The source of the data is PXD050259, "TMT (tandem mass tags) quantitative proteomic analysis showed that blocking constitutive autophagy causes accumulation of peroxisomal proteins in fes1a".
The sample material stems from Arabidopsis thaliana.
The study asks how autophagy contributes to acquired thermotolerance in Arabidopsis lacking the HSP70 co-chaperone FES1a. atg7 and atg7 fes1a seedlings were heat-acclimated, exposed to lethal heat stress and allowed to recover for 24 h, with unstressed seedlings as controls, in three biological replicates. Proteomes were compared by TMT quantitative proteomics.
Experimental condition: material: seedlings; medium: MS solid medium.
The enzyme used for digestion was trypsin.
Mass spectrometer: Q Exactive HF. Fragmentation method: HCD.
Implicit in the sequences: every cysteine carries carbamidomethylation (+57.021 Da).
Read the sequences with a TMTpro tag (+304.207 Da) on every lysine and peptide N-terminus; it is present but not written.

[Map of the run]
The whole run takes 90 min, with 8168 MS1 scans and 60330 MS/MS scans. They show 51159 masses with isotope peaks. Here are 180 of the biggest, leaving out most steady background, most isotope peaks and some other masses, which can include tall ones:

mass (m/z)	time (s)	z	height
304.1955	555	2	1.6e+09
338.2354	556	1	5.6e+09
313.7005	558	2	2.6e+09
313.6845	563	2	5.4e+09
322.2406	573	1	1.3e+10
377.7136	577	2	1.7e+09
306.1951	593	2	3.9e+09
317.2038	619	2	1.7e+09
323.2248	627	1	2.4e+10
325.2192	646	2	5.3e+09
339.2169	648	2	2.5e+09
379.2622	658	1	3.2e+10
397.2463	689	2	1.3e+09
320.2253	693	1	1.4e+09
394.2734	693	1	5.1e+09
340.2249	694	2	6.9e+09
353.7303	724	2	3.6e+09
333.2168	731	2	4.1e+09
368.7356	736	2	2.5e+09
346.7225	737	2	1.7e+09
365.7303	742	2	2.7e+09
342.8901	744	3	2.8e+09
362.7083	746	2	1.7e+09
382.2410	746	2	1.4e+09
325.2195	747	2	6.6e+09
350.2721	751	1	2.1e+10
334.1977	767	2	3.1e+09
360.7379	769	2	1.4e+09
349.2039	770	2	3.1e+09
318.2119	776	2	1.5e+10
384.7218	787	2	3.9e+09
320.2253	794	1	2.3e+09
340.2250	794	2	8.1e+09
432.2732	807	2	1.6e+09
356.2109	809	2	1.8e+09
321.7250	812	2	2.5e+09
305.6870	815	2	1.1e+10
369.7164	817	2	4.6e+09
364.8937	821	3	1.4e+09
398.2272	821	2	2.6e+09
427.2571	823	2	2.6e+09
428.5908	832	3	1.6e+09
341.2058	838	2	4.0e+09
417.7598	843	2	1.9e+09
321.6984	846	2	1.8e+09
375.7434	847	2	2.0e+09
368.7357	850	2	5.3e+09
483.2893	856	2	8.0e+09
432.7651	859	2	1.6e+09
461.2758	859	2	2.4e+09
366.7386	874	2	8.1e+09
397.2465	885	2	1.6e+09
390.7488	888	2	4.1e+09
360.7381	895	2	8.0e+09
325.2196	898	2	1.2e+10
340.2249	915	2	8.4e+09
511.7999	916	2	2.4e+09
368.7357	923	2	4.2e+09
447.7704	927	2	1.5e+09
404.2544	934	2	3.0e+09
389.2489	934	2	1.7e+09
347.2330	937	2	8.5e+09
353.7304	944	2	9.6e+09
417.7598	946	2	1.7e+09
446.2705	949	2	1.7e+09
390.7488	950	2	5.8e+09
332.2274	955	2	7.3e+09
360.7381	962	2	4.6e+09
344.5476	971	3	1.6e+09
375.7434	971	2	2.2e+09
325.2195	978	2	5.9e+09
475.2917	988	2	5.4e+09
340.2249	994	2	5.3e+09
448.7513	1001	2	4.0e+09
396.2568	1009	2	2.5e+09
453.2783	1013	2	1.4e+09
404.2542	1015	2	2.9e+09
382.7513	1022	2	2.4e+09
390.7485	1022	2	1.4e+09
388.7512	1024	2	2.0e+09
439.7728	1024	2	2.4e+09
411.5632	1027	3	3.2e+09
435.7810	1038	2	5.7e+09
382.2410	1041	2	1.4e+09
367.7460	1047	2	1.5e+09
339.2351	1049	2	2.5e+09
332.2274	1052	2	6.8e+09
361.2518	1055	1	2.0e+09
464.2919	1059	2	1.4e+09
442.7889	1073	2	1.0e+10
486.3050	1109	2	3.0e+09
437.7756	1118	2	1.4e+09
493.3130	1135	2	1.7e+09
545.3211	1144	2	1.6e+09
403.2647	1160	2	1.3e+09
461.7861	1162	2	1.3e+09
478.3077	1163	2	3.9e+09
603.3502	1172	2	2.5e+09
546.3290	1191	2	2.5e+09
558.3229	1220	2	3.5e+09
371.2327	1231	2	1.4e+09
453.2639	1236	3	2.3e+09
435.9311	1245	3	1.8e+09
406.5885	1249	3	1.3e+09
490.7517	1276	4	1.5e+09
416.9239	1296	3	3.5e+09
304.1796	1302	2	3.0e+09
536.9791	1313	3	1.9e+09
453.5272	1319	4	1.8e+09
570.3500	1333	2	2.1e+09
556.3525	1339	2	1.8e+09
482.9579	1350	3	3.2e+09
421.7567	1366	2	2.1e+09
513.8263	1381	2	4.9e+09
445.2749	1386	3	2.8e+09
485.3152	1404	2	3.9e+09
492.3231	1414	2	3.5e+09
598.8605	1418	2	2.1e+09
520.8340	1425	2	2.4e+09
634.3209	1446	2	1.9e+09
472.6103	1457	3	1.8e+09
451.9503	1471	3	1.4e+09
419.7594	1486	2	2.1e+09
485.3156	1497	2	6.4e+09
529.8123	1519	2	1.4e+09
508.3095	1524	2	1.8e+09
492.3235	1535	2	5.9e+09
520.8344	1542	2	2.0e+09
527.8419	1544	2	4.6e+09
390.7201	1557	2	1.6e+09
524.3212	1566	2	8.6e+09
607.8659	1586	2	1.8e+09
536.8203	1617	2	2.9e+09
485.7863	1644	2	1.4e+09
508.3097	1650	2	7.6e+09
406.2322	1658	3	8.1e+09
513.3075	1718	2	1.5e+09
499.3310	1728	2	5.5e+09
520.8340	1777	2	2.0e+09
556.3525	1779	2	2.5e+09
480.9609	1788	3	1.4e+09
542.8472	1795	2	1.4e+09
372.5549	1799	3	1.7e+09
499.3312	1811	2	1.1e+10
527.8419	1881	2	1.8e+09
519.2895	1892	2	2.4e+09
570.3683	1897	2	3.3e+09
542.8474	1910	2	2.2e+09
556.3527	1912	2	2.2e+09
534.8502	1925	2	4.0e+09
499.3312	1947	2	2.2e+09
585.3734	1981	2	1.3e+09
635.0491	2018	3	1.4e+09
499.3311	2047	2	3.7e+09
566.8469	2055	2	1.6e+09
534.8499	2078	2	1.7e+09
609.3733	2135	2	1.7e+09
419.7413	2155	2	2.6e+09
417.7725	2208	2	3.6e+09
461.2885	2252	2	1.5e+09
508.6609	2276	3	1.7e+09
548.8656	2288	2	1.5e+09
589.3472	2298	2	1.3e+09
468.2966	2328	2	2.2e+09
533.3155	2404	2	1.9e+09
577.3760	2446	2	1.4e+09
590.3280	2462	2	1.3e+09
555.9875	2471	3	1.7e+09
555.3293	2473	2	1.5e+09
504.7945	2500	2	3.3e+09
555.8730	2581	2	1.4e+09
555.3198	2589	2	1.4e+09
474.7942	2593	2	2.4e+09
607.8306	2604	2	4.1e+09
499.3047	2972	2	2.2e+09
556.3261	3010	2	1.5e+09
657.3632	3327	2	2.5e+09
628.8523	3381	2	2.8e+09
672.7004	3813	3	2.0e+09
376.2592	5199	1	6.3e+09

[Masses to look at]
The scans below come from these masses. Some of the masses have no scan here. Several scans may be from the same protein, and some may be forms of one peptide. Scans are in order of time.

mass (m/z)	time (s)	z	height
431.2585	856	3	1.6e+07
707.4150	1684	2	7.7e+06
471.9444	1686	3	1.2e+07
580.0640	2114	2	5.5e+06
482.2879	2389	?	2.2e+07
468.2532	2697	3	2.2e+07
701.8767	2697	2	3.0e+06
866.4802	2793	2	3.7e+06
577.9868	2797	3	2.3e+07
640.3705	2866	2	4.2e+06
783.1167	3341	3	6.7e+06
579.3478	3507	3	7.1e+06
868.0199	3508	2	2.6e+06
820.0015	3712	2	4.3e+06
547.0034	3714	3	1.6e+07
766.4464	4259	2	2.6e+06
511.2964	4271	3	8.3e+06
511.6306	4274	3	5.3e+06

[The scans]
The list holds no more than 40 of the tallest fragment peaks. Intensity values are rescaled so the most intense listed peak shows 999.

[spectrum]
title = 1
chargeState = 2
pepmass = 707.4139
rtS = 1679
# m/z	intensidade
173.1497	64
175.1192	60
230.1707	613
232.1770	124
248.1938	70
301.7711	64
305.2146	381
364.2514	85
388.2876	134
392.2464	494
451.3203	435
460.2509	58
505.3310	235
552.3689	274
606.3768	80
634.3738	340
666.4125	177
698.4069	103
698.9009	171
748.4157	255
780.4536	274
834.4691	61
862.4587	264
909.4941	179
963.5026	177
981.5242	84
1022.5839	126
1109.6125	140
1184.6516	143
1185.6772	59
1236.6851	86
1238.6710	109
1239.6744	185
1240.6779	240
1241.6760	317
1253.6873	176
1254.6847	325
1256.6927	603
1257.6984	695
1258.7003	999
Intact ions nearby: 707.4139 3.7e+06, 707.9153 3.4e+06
Interpretation: SLENNTK (prob. 0.99)
Source protein: NAD-dependent malic enzyme 2, mitochondrial (NAD-ME2, Q8L7K9)
Fragment annotation: 451.3203 y1, 552.3689 y2, 666.4125 y3, 780.4536 y4, 909.4941 y5, 1022.5839 y6, 392.2464 b1, 505.3310 b2, 634.3738 b3, 748.4157 b4, 862.4587 b5, 963.5026 b6, 364.2514 a1, 606.3768 a3, 834.4691 a5, 698.4069 prec-18^2, 698.9009 prec-17^2, 305.2146 tag ion

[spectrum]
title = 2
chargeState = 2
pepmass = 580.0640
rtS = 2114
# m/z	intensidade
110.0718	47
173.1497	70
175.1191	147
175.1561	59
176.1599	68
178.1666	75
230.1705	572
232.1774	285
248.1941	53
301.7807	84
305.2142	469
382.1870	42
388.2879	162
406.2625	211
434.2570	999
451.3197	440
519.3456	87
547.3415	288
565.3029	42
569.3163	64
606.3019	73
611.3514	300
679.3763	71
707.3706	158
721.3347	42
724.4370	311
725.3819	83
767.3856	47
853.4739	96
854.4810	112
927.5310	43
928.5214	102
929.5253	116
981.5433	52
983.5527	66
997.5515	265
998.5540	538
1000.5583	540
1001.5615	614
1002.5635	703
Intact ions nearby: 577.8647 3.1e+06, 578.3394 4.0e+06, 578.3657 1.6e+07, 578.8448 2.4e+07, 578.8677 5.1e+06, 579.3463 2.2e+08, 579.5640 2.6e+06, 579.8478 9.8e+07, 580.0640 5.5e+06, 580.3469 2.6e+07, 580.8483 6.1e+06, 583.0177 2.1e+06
Interpretation: no confident match

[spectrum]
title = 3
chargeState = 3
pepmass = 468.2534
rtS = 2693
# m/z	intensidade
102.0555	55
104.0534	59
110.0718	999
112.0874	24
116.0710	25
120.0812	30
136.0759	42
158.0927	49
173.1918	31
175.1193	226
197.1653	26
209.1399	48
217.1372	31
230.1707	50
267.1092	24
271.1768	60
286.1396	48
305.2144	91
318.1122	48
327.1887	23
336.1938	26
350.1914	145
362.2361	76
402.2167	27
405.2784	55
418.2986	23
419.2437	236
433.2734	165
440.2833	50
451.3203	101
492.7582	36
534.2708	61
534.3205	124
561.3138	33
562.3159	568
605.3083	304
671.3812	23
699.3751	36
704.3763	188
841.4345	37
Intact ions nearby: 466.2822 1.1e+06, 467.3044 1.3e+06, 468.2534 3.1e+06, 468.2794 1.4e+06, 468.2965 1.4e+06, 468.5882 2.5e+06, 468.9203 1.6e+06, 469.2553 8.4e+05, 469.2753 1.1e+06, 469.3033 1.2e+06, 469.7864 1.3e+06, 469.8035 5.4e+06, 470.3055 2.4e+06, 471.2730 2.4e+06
Interpretation: GAEHVADMLR (prob. 0.99)
Source protein: T10O24.12 (Q9XIK2)
Fragment annotation: 175.1193 y1, 419.2437 y3, 534.2708 y4, 605.3083 y5, 704.3763 y6, 841.4345 y7, 362.2361 b1, 433.2734 b2, 562.3159 b3, 699.3751 b4, 350.1914 b4^2, 492.7582 b7^2, 158.0927 y1-17, 271.1768 y2-17, 402.2167 y3-17, 405.2784 a2, 534.3205 a3, 671.3812 a4, 267.1092 int EH, 286.1396 int VAD, 318.1122 int ADM, 102.0555 Imm-E, 104.0534 Imm-M, 110.0718 Imm-H, 112.0874 Imm-R-17, 305.2144 tag ion

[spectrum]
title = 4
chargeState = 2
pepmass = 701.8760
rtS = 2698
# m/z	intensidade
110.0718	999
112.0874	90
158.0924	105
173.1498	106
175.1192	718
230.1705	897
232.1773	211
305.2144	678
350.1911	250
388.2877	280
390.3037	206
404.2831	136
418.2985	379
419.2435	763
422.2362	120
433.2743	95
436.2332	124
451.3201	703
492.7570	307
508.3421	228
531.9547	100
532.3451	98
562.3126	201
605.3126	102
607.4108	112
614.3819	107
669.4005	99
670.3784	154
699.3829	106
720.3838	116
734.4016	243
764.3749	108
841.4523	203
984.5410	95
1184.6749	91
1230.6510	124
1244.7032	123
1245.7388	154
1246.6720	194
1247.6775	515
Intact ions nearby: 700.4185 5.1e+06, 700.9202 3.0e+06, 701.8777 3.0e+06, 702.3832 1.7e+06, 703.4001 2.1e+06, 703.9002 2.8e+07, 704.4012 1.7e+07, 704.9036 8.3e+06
Same neutral mass as scan 3, at another charge and at about the same time. Recurring here: that scan's b2, b3, b4, b7^2, y1, y3 and y5.
Interpretation: GAEHVADMLR (prob. 0.99)
Source protein: T10O24.12 (Q9XIK2)
Fragment annotation: 175.1192 y1, 419.2435 y3, 605.3126 y5, 433.2743 b2, 562.3126 b3, 699.3829 b4, 492.7570 b7^2, 158.0924 y1-17, 110.0718 Imm-H, 112.0874 Imm-R-17, 305.2144 tag ion

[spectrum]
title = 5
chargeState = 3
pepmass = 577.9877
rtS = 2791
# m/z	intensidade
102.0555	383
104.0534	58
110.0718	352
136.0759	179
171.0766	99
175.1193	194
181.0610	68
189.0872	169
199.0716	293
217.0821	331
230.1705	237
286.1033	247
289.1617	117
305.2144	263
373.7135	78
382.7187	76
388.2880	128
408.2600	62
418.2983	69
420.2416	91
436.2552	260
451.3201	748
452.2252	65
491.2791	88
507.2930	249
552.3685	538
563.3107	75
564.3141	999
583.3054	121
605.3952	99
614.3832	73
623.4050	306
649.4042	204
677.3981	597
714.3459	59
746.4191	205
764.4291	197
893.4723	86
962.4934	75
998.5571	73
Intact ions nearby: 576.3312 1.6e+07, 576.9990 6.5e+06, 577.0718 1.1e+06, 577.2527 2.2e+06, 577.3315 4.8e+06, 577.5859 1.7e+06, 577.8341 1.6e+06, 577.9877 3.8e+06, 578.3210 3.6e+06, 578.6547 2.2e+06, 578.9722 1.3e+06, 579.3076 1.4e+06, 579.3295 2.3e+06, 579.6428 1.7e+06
Interpretation: MAGISESEATK (prob. 0.99)
Source protein: NAD-dependent malic enzyme 2, mitochondrial (NAD-ME2, Q8L7K9)
Fragment annotation: 451.3201 y1, 552.3685 y2, 623.4050 y3, 420.2416 y5^2, 436.2552 b1, 507.2930 b2, 564.3141 b3, 677.3981 b4, 764.4291 b5, 893.4723 b6, 605.3952 y3-18, 746.4191 b5-18, 962.4934 b7-18, 408.2600 a1, 649.4042 a4, 189.0872 int SE-28, 199.0716 int SE-18, 217.0821 int SE, 102.0555 Imm-E, 104.0534 Imm-M, 305.2144 tag ion

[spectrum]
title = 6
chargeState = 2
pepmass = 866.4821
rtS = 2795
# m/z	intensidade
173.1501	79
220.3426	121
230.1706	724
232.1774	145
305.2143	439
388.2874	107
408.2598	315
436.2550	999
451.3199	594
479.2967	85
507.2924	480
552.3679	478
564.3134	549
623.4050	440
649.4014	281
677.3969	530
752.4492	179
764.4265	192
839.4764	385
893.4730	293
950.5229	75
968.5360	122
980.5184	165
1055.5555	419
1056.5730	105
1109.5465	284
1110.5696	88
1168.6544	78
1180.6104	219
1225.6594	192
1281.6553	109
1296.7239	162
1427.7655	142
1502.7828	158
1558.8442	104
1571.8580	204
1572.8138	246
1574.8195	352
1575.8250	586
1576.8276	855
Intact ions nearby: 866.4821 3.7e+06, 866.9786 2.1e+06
Same neutral mass as scan 5, in a different charge state and at about the same time. Shared peaks include that scan's b2, b3, b4, b5, b6, y1, y2 and y3.
Interpretation: MAGISESEATK (prob. 0.90)
Source protein: NAD-dependent malic enzyme 2, mitochondrial (NAD-ME2, Q8L7K9)
Fragment annotation: 451.3199 y1, 552.3679 y2, 623.4050 y3, 752.4492 y4, 839.4764 y5, 1055.5555 y7, 1225.6594 y9, 436.2550 b1, 507.2924 b2, 564.3134 b3, 677.3969 b4, 764.4265 b5, 893.4730 b6, 1109.5465 b8, 408.2598 a1, 479.2967 a2, 649.4014 a4, 305.2143 tag ion

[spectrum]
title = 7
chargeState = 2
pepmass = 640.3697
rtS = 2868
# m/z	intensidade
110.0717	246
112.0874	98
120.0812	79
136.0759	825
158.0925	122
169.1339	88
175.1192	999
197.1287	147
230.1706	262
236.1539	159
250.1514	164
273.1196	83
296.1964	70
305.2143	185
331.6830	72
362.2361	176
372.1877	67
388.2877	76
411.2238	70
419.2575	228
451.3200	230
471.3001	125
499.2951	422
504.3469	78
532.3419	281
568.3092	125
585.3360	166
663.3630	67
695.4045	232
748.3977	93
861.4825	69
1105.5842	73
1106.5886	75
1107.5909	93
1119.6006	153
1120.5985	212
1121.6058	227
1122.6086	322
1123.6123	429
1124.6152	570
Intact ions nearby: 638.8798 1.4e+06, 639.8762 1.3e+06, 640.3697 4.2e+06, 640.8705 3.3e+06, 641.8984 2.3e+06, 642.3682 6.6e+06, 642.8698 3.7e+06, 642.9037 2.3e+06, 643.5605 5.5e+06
Interpretation: NIYPVVDR (prob. 0.98)
Source protein: Inositol 1,3,4-trisphosphate 5/6-kinase 4 (ITPK4, O80568)
Fragment annotation: 175.1192 y1, 585.3360 y5, 748.3977 y6, 861.4825 y7, 419.2575 b1, 532.3419 b2, 695.4045 b3, 158.0925 y1-17, 273.1196 y2-17, 372.1877 y3-17, 568.3092 y5-17, 504.3469 a2, 169.1339 int PV-28, 197.1287 int PV, 296.1964 int PVV, 411.2238 int PVVD, 112.0874 Imm-R-17, 136.0759 Imm-Y, 305.2143 tag ion

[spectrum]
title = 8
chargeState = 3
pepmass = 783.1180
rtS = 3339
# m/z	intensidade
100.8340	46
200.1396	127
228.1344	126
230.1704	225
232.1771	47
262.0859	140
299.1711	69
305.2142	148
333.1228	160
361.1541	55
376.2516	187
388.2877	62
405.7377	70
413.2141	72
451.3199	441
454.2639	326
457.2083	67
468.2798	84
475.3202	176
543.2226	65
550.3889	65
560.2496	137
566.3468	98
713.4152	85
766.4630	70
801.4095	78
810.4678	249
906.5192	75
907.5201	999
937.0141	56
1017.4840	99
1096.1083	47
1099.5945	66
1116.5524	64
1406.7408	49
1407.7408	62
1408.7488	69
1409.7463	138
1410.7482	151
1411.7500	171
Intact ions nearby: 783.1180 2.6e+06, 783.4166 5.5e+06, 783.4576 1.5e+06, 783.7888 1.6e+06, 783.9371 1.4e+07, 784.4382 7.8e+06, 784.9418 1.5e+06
Interpretation: AVPTEDAKEFAEK (prob. 0.90)
Source protein: Ras-related protein RABA4b (RABA4B, Q9SMQ6)
Fragment annotation: 451.3199 y1, 937.0141 y11^2, 376.2516 b1, 475.3202 b2, 305.2142 tag ion

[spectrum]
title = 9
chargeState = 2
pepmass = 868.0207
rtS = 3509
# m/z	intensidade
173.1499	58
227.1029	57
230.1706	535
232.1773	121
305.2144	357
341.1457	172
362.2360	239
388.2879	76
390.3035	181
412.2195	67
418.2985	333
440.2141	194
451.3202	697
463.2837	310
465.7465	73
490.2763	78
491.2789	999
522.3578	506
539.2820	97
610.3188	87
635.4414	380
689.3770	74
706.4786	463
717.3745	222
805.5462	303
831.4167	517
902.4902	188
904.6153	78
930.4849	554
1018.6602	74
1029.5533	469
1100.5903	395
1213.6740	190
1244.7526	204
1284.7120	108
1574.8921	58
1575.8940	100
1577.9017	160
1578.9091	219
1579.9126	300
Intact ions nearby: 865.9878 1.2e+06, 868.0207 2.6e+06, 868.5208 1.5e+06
Interpretation: GEPENVVALAK (prob. 0.99)
Source protein: NAD-dependent malic enzyme 2, mitochondrial (NAD-ME2, Q8L7K9)
Fragment annotation: 451.3202 y1, 522.3578 y2, 635.4414 y3, 706.4786 y4, 805.5462 y5, 904.6153 y6, 1018.6602 y7, 1244.7526 y9, 362.2360 b1, 491.2789 b2, 717.3745 b4, 831.4167 b5, 930.4849 b6, 1029.5533 b7, 1100.5903 b8, 1213.6740 b9, 1284.7120 b10, 463.2837 a2, 689.3770 a4, 902.4902 a6, 227.1029 int EP, 341.1457 int PEN, 440.2141 int PENV, 539.2820 int PENVV, 610.3188 int PENVVA, 305.2144 tag ion

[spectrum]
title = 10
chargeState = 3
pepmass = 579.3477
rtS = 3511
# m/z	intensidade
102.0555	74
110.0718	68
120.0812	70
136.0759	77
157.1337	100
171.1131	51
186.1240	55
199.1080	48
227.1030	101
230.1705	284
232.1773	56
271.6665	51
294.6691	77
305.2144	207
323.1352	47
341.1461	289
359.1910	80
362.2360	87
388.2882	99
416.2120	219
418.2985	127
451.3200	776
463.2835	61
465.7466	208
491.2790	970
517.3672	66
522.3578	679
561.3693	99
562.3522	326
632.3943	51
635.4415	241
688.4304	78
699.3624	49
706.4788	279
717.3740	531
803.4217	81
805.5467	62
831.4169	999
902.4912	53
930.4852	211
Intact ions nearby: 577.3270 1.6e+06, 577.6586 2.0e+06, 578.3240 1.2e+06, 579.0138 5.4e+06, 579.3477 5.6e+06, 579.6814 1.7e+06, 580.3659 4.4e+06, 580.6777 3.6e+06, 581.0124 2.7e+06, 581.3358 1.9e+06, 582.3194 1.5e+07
Interpretation: GEPENVVALAK via the M+1 peak (prob. 0.99)
Source protein: NAD-dependent malic enzyme 2, mitochondrial (NAD-ME2, Q8L7K9)
Fragment annotation: 451.3200 y1, 522.3578 y2, 635.4415 y3, 706.4788 y4, 805.5467 y5, 362.2360 b1, 491.2790 b2, 717.3740 b4, 831.4169 b5, 930.4852 b6, 699.3624 b4-18, 463.2835 a2, 803.4217 a5, 902.4912 a6, 171.1131 int VA, 199.1080 int EP-28, 227.1030 int EP, 323.1352 int PEN-18, 341.1461 int PEN, 102.0555 Imm-E, 305.2144 tag ion

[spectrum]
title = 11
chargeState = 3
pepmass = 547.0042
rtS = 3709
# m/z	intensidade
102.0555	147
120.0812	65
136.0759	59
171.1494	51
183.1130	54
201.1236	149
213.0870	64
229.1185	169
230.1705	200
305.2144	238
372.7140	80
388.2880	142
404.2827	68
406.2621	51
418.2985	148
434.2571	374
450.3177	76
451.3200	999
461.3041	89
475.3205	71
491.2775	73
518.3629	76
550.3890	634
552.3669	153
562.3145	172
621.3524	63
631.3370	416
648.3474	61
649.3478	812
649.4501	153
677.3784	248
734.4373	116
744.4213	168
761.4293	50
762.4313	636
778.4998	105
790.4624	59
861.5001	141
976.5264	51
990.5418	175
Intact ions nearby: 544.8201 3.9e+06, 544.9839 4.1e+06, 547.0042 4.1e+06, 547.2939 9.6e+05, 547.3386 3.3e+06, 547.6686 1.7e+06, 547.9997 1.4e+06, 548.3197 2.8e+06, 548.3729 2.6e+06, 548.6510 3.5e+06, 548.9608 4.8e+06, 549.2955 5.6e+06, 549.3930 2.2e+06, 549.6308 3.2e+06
Interpretation: EGASIVEVVK (prob. 0.99)
Source protein: NAD-dependent malic enzyme 2, mitochondrial (NAD-ME2, Q8L7K9)
Fragment annotation: 451.3200 y1, 550.3890 y2, 778.4998 y4, 434.2571 b1, 491.2775 b2, 562.3145 b3, 649.3478 b4, 762.4313 b5, 861.5001 b6, 990.5418 b7, 631.3370 b4-18, 744.4213 b5-18, 406.2621 a1, 621.3524 a4, 734.4373 a5, 183.1130 int SI-18, 201.1236 int SI, 229.1185 int VE, 102.0555 Imm-E, 305.2144 tag ion

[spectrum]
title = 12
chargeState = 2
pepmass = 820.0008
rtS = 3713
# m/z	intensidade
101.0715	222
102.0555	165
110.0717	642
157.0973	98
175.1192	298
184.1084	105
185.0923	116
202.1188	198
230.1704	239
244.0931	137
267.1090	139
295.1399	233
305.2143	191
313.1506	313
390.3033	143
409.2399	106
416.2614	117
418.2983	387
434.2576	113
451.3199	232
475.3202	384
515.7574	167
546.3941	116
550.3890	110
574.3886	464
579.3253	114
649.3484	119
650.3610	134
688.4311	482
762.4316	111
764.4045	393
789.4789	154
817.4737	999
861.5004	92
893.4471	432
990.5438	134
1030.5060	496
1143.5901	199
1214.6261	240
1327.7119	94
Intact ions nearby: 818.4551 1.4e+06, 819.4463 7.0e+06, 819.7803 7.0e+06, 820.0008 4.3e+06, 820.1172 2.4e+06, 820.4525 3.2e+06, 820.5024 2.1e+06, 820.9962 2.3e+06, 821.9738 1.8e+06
Same neutral mass as scan 11, in a different charge state and at about the same time. The peaks in common include that scan's b1, b4, b5, b6, b7, y1 and y2.
Interpretation: EGASIVEVVK (prob. 0.90)
Source protein: NAD-dependent malic enzyme 2, mitochondrial (NAD-ME2, Q8L7K9)
Fragment annotation: 451.3199 y1, 550.3890 y2, 434.2576 b1, 649.3484 b4, 762.4316 b5, 861.5004 b6, 990.5438 b7, 102.0555 Imm-E, 305.2143 tag ion
Likely also present: IGVNEPSQLAIHENAYGLAR, 3+, precursor 819.45. Ions: 175.1192 y1, 416.2614 y4, 475.3202 b2, 574.3886 b3, 579.3253 y5, 650.3610 y6, 688.4311 b4, 764.4045 y7, 817.4737 b5, 893.4471 y8, 1030.5060 y9, 1143.5901 y10, 1214.6261 y11, 1327.7119 y12

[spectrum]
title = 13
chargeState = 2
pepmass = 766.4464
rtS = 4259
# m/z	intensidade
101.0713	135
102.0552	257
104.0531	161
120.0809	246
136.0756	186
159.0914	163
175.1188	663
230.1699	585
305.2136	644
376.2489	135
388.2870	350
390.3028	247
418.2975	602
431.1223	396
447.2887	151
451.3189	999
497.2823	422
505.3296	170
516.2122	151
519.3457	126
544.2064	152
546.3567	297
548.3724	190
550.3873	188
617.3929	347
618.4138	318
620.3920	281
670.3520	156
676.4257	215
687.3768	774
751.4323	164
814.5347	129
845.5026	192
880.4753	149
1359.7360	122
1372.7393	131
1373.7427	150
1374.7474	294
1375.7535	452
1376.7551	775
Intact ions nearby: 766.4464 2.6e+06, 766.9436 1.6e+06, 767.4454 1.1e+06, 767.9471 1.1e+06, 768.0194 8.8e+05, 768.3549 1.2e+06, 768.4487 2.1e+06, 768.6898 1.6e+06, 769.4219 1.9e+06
Interpretation: IQALDQLGVDR (prob. 0.99)
Source protein: Protein ACTIVITY OF BC1 COMPLEX KINASE 8, chloroplastic (ABC1K8, Q93Y08)
Fragment annotation: 175.1188 y1, 687.3768 y6, 418.2975 b1, 546.3567 b2, 617.3929 b3, 845.5026 b5, 670.3520 y6-17, 390.3028 a1, 101.0713 Imm-Q, 305.2136 tag ion

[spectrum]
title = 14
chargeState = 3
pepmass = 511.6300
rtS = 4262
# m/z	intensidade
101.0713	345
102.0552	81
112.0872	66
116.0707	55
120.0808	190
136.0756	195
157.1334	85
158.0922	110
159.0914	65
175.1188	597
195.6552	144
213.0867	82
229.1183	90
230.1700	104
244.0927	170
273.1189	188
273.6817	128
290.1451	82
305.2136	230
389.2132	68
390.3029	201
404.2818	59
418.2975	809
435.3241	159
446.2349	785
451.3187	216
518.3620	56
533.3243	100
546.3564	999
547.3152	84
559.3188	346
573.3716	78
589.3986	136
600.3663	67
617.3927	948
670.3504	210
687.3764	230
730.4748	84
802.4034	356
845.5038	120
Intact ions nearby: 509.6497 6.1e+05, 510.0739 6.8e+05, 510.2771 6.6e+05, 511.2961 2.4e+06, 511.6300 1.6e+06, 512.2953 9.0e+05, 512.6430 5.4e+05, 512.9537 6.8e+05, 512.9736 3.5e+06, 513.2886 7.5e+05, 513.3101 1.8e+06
Interpretation: IQALDQLGVDR via the M+1 peak (prob. 0.99)
Source protein: Protein ACTIVITY OF BC1 COMPLEX KINASE 8, chloroplastic (ABC1K8, Q93Y08)
Fragment annotation: 175.1188 y1, 290.1451 y2, 389.2132 y3, 446.2349 y4, 559.3188 y5, 687.3764 y6, 802.4034 y7, 418.2975 b1, 546.3564 b2, 617.3927 b3, 730.4748 b4, 845.5038 b5, 158.0922 y1-17, 273.1189 y2-17, 670.3504 y6-17, 600.3663 b3-17, 390.3029 a1, 518.3620 a2, 589.3986 a3, 229.1183 int LD, 244.0927 int DQ, 101.0713 Imm-Q, 112.0872 Imm-R-17, 305.2136 tag ion

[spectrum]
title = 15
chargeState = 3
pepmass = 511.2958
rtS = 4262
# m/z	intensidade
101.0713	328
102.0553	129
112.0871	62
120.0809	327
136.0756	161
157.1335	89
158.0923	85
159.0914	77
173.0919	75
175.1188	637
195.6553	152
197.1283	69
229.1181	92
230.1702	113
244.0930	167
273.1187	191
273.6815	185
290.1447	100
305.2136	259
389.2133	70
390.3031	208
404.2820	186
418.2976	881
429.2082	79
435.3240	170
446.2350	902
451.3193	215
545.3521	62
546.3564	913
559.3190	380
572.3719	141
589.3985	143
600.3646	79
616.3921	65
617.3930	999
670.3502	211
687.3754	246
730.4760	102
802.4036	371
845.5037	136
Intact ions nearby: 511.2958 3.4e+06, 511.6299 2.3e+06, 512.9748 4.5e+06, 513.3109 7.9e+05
Same neutral mass as scan 13, at another charge and at about the same time. The peaks in common include that scan's b1, b2, b3, b5, y1 and y6.
Interpretation: IQALDQLGVDR (prob. 0.99)
Source protein: Protein ACTIVITY OF BC1 COMPLEX KINASE 8, chloroplastic (ABC1K8, Q93Y08)
Fragment annotation: 175.1188 y1, 290.1447 y2, 389.2133 y3, 446.2350 y4, 559.3190 y5, 687.3754 y6, 802.4036 y7, 418.2976 b1, 546.3564 b2, 617.3930 b3, 730.4760 b4, 845.5037 b5, 158.0923 y1-17, 273.1187 y2-17, 429.2082 y4-17, 670.3502 y6-17, 600.3646 b3-17, 390.3031 a1, 589.3985 a3, 229.1181 int LD, 244.0930 int DQ, 101.0713 Imm-Q, 112.0871 Imm-R-17, 305.2136 tag ion

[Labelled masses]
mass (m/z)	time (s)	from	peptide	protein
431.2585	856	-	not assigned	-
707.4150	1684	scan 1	SLENNTK	NAD-ME2
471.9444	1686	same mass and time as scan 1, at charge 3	SLENNTK	NAD-ME2
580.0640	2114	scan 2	not assigned	-
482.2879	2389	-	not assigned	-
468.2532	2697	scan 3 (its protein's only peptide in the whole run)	GAEHVADMLR	T10O24.12 (Q9XIK2) (rests on one peptide)
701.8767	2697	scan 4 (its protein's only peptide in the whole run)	GAEHVADMLR	T10O24.12 (Q9XIK2) (rests on one peptide)
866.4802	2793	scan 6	MAGISESEATK	NAD-ME2
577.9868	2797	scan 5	MAGISESEATK	NAD-ME2
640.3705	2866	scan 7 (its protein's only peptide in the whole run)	NIYPVVDR	ITPK4 (rests on one peptide)
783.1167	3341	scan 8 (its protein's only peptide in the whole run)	AVPTEDAKEFAEK	RABA4B (rests on one peptide)
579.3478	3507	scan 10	GEPENVVALAK via the M+1 peak	NAD-ME2
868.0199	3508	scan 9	GEPENVVALAK	NAD-ME2
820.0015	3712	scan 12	EGASIVEVVK	NAD-ME2
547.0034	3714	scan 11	EGASIVEVVK	NAD-ME2
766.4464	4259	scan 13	IQALDQLGVDR	ABC1K8
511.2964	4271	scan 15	IQALDQLGVDR	ABC1K8
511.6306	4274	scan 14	IQALDQLGVDR via the M+1 peak	ABC1K8

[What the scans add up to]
- Scans 1, 5, 6, 9, 10, 11 and 12: 4 peptides of NAD-dependent malic enzyme 2, mitochondrial (NAD-ME2, Q8L7K9). These scans cover residues 88-105, 356-366 and 400-409 of its 607 residues.